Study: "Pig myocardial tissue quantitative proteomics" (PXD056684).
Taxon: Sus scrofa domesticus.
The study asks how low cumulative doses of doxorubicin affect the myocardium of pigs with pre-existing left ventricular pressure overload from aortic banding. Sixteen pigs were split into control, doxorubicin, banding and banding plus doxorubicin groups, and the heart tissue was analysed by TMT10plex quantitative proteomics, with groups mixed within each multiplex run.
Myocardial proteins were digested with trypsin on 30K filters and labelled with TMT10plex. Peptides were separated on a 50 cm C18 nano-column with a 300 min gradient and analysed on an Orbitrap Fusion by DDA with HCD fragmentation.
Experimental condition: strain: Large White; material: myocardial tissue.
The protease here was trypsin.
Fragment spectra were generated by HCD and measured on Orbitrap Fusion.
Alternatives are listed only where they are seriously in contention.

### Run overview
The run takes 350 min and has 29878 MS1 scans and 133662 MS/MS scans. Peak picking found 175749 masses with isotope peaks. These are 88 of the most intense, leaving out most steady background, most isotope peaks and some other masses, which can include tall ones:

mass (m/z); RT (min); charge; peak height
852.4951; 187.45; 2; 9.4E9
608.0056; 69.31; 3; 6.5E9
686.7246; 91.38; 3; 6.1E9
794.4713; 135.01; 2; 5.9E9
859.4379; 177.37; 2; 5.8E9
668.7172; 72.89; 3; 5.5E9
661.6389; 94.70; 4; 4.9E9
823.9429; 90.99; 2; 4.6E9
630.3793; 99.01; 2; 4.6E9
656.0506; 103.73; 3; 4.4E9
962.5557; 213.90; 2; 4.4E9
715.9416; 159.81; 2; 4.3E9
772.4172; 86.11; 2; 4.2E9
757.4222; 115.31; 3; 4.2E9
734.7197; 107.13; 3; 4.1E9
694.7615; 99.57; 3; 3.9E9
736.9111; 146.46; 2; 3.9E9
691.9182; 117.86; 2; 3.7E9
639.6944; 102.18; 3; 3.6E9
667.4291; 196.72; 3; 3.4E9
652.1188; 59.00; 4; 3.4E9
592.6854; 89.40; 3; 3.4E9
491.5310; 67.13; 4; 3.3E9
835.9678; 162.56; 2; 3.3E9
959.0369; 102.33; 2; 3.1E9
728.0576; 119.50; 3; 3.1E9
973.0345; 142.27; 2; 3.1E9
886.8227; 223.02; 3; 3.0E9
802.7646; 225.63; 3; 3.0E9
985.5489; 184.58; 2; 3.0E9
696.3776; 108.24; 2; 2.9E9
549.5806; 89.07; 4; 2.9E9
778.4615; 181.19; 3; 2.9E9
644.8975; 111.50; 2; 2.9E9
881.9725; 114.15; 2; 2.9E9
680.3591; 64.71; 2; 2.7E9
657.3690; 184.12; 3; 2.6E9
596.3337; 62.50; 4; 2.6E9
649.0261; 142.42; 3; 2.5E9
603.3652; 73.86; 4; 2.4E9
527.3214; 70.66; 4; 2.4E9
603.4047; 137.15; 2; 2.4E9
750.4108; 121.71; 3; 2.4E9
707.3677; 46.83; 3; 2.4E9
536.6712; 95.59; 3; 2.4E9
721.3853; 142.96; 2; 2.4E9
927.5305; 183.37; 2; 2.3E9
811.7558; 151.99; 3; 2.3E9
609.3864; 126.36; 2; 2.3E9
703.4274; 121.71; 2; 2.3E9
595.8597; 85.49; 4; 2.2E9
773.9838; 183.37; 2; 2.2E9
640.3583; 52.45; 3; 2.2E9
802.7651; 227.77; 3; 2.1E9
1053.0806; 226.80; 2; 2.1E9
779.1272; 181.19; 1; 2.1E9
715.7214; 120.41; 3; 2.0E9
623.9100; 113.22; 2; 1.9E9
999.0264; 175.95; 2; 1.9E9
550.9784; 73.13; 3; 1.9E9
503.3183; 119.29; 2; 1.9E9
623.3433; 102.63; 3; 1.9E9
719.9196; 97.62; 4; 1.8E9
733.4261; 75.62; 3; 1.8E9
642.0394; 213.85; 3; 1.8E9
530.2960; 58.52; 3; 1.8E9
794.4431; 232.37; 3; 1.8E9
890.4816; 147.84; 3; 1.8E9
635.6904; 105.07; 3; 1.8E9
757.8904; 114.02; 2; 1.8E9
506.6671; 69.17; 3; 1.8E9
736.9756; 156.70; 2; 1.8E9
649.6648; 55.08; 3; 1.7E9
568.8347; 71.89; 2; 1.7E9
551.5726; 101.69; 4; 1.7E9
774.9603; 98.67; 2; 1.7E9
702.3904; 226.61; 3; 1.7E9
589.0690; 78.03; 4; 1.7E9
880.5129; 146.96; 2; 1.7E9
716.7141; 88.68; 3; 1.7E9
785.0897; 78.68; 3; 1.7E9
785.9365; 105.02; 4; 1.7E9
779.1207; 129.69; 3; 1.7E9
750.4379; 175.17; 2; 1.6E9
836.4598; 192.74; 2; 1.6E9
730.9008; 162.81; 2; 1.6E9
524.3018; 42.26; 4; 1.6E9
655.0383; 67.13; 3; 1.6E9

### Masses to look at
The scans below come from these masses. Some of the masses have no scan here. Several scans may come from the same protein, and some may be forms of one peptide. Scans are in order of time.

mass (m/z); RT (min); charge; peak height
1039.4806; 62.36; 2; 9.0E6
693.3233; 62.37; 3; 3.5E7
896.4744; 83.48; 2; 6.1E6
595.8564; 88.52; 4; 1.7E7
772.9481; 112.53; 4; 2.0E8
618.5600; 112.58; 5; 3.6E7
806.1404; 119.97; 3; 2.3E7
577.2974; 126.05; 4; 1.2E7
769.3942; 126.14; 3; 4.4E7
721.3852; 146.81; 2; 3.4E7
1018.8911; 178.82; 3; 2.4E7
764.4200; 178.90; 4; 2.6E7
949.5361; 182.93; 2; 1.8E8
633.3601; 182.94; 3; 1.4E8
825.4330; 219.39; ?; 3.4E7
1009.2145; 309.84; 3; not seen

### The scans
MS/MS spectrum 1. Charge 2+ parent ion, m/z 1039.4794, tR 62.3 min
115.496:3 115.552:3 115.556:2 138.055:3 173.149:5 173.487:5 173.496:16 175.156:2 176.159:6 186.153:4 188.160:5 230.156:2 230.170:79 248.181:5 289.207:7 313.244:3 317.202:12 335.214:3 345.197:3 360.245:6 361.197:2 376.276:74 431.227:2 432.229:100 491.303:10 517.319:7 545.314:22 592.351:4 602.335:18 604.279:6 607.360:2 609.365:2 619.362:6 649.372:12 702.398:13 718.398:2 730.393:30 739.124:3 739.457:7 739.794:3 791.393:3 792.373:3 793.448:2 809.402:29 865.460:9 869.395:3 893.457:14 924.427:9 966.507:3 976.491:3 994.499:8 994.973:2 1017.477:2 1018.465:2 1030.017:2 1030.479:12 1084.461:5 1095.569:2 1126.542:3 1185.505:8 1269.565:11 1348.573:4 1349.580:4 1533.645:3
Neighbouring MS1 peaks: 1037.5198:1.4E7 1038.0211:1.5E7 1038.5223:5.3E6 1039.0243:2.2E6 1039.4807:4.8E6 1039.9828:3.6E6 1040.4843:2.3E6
Assignments:
376.276  y1+ +K[+229.1629]
491.303  y2+ +D
592.351  y3+ +T
649.372  y4+ +G
809.402  y5+ +C[+57.0215]
924.427  y6+ +D
1084.461  y7+ +C[+57.0215]
1185.505  y8+ +T
1348.573  y9+ +Y
1533.645  y11+ +GQ
317.202  b1+ +[+229.1629]-S
432.229  b2+ +D
545.314  b3+ +I
602.335  b4+ +G
730.393  b5+ +Q
893.457  b6+ +Y
994.499  b7+ +T
1269.565  b9+ +C[+57.0215]D
791.393  y5-H2O+
792.373  y5-NH3+
976.491  b7-H2O+
289.207  a1+
517.319  a3+
702.398  a5+
865.460  a6+
966.507  a7+
1030.479  p-H2O++
230.170  tag ion
1349.580  y9+ isotope
Sequence: [+229.1629]-SDIGQYTC[+57.0215]DC[+57.0215]GTDK[+229.1629] (very strong, 99%)

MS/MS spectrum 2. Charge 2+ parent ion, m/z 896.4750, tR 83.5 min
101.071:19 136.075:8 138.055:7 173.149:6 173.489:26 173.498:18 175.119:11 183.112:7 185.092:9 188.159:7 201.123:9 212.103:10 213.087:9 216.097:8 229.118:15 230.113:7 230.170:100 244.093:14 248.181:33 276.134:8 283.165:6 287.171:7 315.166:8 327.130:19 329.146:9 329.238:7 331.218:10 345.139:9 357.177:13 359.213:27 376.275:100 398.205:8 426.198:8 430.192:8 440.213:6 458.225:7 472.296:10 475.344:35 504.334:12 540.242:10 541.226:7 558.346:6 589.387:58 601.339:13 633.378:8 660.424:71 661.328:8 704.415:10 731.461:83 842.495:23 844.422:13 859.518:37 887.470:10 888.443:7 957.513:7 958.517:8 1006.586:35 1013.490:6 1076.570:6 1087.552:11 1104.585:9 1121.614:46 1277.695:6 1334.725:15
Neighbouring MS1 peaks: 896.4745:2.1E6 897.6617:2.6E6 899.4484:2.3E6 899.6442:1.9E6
Assignments:
376.275  y1+ +K[+229.1629]
475.344  y2+ +V
589.387  y3+ +N
660.424  y4+ +A
731.461  y5+ +A
859.518  y6+ +Q
1006.586  y7+ +F
1121.614  y8+ +D
1277.695  y10+ +GV
1334.725  y11+ +G
229.118  b2+ +LD
357.177  b3+ +Q
458.225  b4+ +T
842.495  y6-NH3+
1104.585  y8-NH3+
440.213  b4-H2O+
201.123  a2+
887.470  p-H2O++
212.103  QT-H2O internal
216.097  TGG internal
230.113  QT internal
244.093  DQ internal
276.134  FQ internal
315.166  TGGV internal
327.130  DQT-H2O internal
329.146  GGVD internal
345.139  DQT internal
101.071  immonium Q
230.170  tag ion
Sequence: LDQTGGVDFQAANVK[+229.1629] (very strong, 99%)

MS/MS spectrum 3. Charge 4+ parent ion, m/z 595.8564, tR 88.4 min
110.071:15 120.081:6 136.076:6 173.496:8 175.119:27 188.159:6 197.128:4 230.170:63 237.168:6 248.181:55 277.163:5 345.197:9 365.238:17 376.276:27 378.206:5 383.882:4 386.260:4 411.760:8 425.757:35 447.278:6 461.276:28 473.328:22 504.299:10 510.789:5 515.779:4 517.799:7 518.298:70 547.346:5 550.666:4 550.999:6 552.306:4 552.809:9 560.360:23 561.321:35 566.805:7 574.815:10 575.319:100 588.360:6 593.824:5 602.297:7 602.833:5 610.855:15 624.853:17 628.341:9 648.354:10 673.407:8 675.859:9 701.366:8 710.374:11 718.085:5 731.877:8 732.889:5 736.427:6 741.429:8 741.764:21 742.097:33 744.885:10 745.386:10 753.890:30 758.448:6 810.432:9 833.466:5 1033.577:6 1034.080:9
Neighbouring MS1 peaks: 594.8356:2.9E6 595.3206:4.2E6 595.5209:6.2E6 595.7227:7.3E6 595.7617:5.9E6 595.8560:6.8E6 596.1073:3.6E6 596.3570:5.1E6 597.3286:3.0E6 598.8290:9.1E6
Assignments:
376.276  y1+ +K[+229.1629]
560.360  y3+ +PS
673.407  y8++
675.859  b7++
120.081  immonium F
230.170  tag ion
Sequence: [+229.1629]-WFK[+229.1629]DGEEIK[+229.1629]PSK[+229.1629] (strong, 85%)

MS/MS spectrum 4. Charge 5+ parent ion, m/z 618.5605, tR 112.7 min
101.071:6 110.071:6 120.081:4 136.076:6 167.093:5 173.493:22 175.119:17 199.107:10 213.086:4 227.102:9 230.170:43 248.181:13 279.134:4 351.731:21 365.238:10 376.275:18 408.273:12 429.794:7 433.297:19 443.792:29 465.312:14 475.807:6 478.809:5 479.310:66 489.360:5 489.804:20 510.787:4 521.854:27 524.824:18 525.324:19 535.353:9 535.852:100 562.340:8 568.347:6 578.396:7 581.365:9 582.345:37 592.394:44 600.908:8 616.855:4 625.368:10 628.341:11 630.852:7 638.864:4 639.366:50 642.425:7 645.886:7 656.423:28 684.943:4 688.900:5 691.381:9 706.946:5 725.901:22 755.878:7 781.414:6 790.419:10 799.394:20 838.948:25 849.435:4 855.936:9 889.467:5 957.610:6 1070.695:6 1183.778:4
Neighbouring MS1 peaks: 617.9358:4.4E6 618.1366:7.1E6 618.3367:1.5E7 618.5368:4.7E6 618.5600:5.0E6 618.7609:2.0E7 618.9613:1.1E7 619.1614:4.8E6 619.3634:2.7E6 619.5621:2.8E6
Assignments:
376.275  y1+ +K[+229.1629]
433.297  y2+ +G
562.340  y3+ +E
691.381  y4+ +E
524.824  y5++ +K[+229.1629]
581.365  y6++ +I
645.886  y7++ +E
725.901  y8++ +C[+57.0215]
790.419  y9++ +E
838.948  y10++ +P
889.467  y11++ +T
443.792  b4++
957.610  b5+ +A
479.310  b5++
1070.695  b6+ +L
535.852  b6++
1183.778  b7+ +L
592.394  b7++
656.423  b8++ +Q
706.946  b9++ +T
781.414  y9-H2O++
199.107  TP internal
227.102  PE internal
101.071  immonium Q
230.170  tag ion
525.324  y5++ isotope
Sequence: [+229.1629]-LK[+229.1629]GEALLQTPEC[+57.0215]EIK[+229.1629]EEGK[+229.1629] (very strong, 99%)

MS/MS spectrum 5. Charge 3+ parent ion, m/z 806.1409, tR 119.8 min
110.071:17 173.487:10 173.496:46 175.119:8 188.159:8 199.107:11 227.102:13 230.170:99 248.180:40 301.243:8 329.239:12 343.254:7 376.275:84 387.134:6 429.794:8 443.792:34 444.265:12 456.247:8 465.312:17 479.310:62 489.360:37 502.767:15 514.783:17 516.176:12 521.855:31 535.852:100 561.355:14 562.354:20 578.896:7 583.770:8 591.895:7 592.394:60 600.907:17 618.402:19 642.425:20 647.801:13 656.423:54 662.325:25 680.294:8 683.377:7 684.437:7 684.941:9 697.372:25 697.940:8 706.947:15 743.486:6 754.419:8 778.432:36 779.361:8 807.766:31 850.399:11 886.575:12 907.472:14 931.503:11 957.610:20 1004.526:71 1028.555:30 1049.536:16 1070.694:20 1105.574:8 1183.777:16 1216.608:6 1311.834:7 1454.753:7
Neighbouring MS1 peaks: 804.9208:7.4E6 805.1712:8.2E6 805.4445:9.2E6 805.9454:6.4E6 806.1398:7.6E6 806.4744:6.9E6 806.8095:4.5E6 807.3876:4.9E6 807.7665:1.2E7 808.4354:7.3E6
Against scan 4, the neutral mass is about 672.37 Da lighter. The peaks in common include that scan's b5++, b6+, b6++, b7+, b7++, b8++, b9++ and y1+. Moved by the same mass, divided by the ion's charge: scan 4's y10++ to 502.767 (y6++ here).
Assignments:
376.275  y1+ +K[+229.1629]
489.360  y2+ +I
618.402  y3+ +E
778.432  y4+ +C[+57.0215]
907.472  y5+ +E
1004.526  y6+ +P
502.767  y6++
1105.574  y7+ +T
343.254  b1+ +[+229.1629]-L
886.575  b4+ +K[+229.1629]GE
443.792  b4++
957.610  b5+ +A
479.310  b5++
1070.694  b6+ +L
535.852  b6++
1183.777  b7+ +L
592.394  b7++
1311.834  b8+ +Q
656.423  b8++
706.947  b9++ +T
1216.608  y8-NH3+
697.940  b9-H2O++
199.107  TP internal
227.102  PE internal
387.134  PEC[+57.0215] internal
516.176  PEC[+57.0215]E internal
230.170  tag ion
Sequence: [+229.1629]-LK[+229.1629]GEALLQTPEC[+57.0215]EIK[+229.1629] (very strong, 99%)

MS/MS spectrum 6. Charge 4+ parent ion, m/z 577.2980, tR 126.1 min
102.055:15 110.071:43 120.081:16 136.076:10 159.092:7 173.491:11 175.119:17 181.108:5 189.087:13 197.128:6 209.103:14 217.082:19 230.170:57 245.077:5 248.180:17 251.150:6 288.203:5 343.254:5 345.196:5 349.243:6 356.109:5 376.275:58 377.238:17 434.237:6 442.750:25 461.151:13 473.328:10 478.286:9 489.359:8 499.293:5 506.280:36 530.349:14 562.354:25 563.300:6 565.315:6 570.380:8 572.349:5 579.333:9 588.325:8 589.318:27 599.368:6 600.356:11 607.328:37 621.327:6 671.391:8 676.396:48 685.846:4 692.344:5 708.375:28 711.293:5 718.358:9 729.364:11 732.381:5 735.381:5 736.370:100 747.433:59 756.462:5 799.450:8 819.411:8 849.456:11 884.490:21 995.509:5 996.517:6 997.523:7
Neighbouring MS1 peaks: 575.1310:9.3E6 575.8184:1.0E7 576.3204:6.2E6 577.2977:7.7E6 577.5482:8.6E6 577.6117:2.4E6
Assignments:
376.275  y1+ +K[+229.1629]
562.354  y2+ +W
676.396  y3+ +N
747.433  y4+ +A
884.490  y5+ +H
442.750  y5++
499.293  y6++ +I
621.327  y8++ +ED
685.846  y9++ +E
729.364  y10++ +S
377.238  b1+ +[+229.1629]-F
506.280  b2+ +E
607.328  b3+ +T
736.370  b4+ +E
849.456  b5+ +I
434.237  y5-NH3++
589.318  b3-H2O+
718.358  b4-H2O+
349.243  a1+
478.286  a2+
579.333  a3+
708.375  a4+
181.108  HA-CO internal
189.087  SE-CO internal
209.103  HA internal
217.082  SE internal
245.077  ED internal
251.150  IH internal
461.151  SEED internal
102.055  immonium E
110.071  immonium H
120.081  immonium F
159.092  immonium W
230.170  tag ion
Sequence: [+229.1629]-FETEISEEDIHANWK[+229.1629] (very strong, 99%)

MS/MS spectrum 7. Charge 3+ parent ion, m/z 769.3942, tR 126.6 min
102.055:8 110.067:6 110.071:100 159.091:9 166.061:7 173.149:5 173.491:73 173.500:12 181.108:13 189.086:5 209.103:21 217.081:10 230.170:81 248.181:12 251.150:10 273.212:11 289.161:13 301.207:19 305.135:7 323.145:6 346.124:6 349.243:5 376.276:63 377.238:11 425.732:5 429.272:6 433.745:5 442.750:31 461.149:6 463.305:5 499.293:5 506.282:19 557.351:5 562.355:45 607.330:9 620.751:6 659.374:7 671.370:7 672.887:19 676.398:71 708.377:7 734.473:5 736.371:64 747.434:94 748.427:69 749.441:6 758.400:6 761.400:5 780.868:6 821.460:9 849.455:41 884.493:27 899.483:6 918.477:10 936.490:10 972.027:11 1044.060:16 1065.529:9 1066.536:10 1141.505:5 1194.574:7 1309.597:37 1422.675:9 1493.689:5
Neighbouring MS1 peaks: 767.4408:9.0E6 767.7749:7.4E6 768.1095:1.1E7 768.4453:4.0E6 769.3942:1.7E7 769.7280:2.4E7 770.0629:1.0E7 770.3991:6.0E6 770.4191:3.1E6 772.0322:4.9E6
The same neutral mass as scan 6, in a different charge state. Recurring here: scan 6's b5+, y1+, y2+, y3+, y4+, y5+, y5++ and y6++.
Assignments:
376.276  y1+ +K[+229.1629]
562.355  y2+ +W
676.398  y3+ +N
747.434  y4+ +A
884.493  y5+ +H
442.750  y5++
499.293  y6++ +I
377.238  b1+ +[+229.1629]-F
506.282  b2+ +E
607.330  b3+ +T
736.371  b4+ +E
849.455  b5+ +I
936.490  b6+ +S
1065.529  b7+ +E
1194.574  b8+ +E
1309.597  b9+ +D
1422.675  b10+ +I
659.374  y3-NH3+
918.477  b6-H2O+
349.243  a1+
708.377  a4+
821.460  a5+
181.108  HA-CO internal
189.086  SE-CO internal
209.103  HA internal
217.081  SE internal
251.150  IH internal
323.145  HAN internal
346.124  SEE internal
461.149  SEED internal
102.055  immonium E
110.071  immonium H
159.091  immonium W
230.170  tag ion
1066.536  b7+ isotope
Sequence: [+229.1629]-FETEISEEDIHANWK[+229.1629] (very strong, 99%)

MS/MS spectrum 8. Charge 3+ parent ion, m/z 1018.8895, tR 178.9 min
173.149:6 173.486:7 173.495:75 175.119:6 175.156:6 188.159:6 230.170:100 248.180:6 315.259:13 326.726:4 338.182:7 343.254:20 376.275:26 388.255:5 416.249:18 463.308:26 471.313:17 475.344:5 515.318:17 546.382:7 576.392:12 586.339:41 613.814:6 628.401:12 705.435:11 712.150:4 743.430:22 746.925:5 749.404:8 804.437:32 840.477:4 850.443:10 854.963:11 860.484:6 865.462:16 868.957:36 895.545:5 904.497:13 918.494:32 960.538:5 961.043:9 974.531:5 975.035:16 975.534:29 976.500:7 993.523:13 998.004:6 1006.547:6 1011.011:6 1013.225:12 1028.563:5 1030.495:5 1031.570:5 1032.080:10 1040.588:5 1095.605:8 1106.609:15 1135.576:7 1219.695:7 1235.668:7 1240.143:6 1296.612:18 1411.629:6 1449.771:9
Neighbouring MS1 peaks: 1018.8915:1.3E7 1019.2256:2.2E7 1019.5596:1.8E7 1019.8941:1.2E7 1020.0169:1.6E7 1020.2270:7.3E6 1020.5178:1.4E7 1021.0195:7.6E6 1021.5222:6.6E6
Assignments:
376.275  y1+ +K[+229.1629]
463.308  y2+ +S
576.392  y3+ +I
705.435  y4+ +E
865.462  y5+ +C[+57.0215]
993.523  y6+ +Q
1106.609  y7+ +L
1219.695  y8+ +I
960.538  y12++
343.254  b1+ +[+229.1629]-L
471.313  b2+ +Q
586.339  b3+ +D
749.404  b4+ +Y
850.443  b5+ +T
1006.547  b7+ +GV
1135.576  b8+ +E
746.925  b9++ +K[+229.1629]
804.437  b10++ +D
868.957  b11++ +E
918.494  b12++ +V
975.035  b13++ +I
1031.570  b14++ +L
1095.605  b15++ +Q
1240.143  b17++ +C[+57.0215]E
976.500  y6-NH3+
315.259  a1+
1013.225  p-NH3+++
230.170  tag ion
961.043  y12++ isotope
975.534  b13++ isotope
1032.080  b14++ isotope
Sequence: [+229.1629]-LQDYTGVEK[+229.1629]DEVILQC[+57.0215]EISK[+229.1629] (very strong, 99%)

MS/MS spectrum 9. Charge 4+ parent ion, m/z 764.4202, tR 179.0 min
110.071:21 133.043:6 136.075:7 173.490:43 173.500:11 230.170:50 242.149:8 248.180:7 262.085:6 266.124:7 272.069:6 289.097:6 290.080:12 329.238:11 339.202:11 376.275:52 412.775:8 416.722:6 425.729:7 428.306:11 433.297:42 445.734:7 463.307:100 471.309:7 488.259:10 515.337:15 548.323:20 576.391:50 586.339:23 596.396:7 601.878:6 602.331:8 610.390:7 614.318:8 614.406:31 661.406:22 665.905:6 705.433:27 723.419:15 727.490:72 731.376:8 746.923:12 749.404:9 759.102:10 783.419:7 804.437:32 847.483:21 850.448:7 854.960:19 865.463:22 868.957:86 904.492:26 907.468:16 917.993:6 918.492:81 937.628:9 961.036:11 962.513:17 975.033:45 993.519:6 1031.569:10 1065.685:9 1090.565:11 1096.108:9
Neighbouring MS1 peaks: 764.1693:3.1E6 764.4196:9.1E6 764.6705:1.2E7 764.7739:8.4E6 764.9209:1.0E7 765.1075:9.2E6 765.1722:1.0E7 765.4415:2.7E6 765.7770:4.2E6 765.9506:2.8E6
The same neutral mass as scan 8, in a different charge state and at about the same time. Recurring here: scan 8's b13++, b14++, y1+, y2+, y3+, y4+, y5+ and y6+.
Assignments:
376.275  y1+ +K[+229.1629]
463.307  y2+ +S
576.391  y3+ +I
705.433  y4+ +E
865.463  y5+ +C[+57.0215]
993.519  y6+ +Q
471.309  b2+ +[+229.1629]-LQ
586.339  b3+ +D
749.404  b4+ +Y
850.448  b5+ +T
907.468  b6+ +G
746.923  b9++ +VEK[+229.1629]
804.437  b10++ +D
868.957  b11++ +E
918.492  b12++ +V
975.033  b13++ +I
1031.569  b14++ +L
488.259  y6-H2O++
242.149  LQ internal
262.085  C[+57.0215]E-CO internal
272.069  C[+57.0215]E-H2O internal
289.097  QC[+57.0215] internal
290.080  C[+57.0215]E internal
602.331  EK[+229.1629]D internal
731.376  EK[+229.1629]DE internal
133.043  immonium C(cam)
136.075  immonium Y
230.170  tag ion
Sequence: [+229.1629]-LQDYTGVEK[+229.1629]DEVILQC[+57.0215]EISK[+229.1629] (very strong, 99%)

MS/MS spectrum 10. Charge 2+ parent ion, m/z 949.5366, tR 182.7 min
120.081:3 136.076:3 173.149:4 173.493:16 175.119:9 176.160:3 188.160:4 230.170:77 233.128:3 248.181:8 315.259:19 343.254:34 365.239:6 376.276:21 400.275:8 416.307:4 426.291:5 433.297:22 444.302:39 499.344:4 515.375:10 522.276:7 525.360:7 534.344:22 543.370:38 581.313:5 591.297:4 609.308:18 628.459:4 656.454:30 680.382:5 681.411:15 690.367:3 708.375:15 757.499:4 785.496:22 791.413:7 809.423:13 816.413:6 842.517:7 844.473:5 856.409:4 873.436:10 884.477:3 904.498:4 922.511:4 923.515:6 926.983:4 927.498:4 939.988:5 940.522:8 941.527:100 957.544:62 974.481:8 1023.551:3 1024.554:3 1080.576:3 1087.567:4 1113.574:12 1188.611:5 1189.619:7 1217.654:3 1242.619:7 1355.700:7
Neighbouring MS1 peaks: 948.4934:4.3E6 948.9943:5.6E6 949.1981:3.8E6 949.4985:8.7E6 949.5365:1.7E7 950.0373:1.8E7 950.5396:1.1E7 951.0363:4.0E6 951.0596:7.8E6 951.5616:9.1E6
Assignments:
376.276  y1+ +K[+229.1629]
433.297  y2+ +G
534.344  y3+ +T
681.411  y4+ +F
844.473  y5+ +Y
941.527  y6+ +P
1113.574  y8+ +GD
1242.619  y9+ +E
1355.700  y10+ +L
343.254  b1+ +[+229.1629]-L
444.302  b2+ +T
543.370  b3+ +V
656.454  b4+ +L
785.496  b5+ +E
842.517  b6+ +G
957.544  b7+ +D
1217.654  b9+ +PY
923.515  y6-H2O+
426.291  b2-H2O+
525.360  b3-H2O+
315.259  a1+
416.307  a2+
515.375  a3+
628.459  a4+
757.499  a5+
940.522  p-H2O++
120.081  immonium F
136.076  immonium Y
230.170  tag ion
Sequence: [+229.1629]-LTVLEGDPYFTGK[+229.1629] (very strong, 99%)

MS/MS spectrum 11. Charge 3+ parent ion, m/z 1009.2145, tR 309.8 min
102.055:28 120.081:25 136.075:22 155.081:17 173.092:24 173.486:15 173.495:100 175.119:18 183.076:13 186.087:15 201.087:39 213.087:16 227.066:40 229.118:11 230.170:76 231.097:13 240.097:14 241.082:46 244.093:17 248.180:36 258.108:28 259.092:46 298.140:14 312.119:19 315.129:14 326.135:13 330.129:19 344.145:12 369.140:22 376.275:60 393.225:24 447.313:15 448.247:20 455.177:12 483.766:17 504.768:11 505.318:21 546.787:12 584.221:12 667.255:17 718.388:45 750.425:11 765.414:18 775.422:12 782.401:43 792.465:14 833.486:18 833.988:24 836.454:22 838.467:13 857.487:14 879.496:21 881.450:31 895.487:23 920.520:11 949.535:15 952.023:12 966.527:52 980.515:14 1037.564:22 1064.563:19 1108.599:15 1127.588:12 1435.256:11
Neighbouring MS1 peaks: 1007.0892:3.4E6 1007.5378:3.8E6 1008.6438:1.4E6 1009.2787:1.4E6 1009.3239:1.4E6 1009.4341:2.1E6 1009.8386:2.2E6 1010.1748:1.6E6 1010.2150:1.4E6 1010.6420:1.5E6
Assignments:
376.275  y1+ +K[+229.1629]
447.313  y2+ +A
750.425  y5+ +SSE
920.520  y7+ +GL
952.023  b13++
102.055  immonium E
230.170  tag ion
Sequence: [+229.1629]-DLSIDDTSQIK[+229.1629]VEAMGLSSEAK[+229.1629] via the M+1 peak (very weak, 35%)

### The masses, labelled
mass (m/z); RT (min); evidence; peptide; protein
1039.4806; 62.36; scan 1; [+229.1629]-SDIGQYTC[+57.0215]DC[+57.0215]GTDK[+229.1629]; Titin (A0A8D1CN76)
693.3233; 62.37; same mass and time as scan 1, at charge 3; [+229.1629]-SDIGQYTC[+57.0215]DC[+57.0215]GTDK[+229.1629]; Titin (A0A8D1CN76)
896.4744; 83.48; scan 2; LDQTGGVDFQAANVK[+229.1629]; Titin (A0A8D1CN76)
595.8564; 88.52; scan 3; [+229.1629]-WFK[+229.1629]DGEEIK[+229.1629]PSK[+229.1629]; Titin (A0A8D1CN76)
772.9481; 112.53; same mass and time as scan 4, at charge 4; [+229.1629]-LK[+229.1629]GEALLQTPEC[+57.0215]EIK[+229.1629]EEGK[+229.1629]; Titin (A0A8D1CN76)
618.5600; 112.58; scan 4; [+229.1629]-LK[+229.1629]GEALLQTPEC[+57.0215]EIK[+229.1629]EEGK[+229.1629]; Titin (A0A8D1CN76)
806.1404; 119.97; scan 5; [+229.1629]-LK[+229.1629]GEALLQTPEC[+57.0215]EIK[+229.1629]; Titin (A0A8D1CN76)
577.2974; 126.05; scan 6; [+229.1629]-FETEISEEDIHANWK[+229.1629]; Titin (A0A8D1CN76)
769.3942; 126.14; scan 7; [+229.1629]-FETEISEEDIHANWK[+229.1629]; Titin (A0A8D1CN76)
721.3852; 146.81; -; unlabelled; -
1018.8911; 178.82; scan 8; [+229.1629]-LQDYTGVEK[+229.1629]DEVILQC[+57.0215]EISK[+229.1629]; Titin (A0A8D1CN76)
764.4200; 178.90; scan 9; [+229.1629]-LQDYTGVEK[+229.1629]DEVILQC[+57.0215]EISK[+229.1629]; Titin (A0A8D1CN76)
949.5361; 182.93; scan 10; [+229.1629]-LTVLEGDPYFTGK[+229.1629]; Titin (A0A8D1CN76)
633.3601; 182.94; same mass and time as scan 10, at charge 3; [+229.1629]-LTVLEGDPYFTGK[+229.1629]; Titin (A0A8D1CN76)
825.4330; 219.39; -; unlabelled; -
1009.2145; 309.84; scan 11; [+229.1629]-DLSIDDTSQIK[+229.1629]VEAMGLSSEAK[+229.1629] via the M+1 peak (only a guess); Titin (A0A8D1CN76), if the peptide is right

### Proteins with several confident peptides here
- Scans 1, 2, 3, 4, 5, 6, 7, 8, 9 and 10: 8 peptides of Titin (A0A8D1CN76). These scans cover residues 5608-5640, 5647-5658, 5679-5692, 5723-5756 and 5767-5781 of its 27023 residues. Scan 11 may belong here too.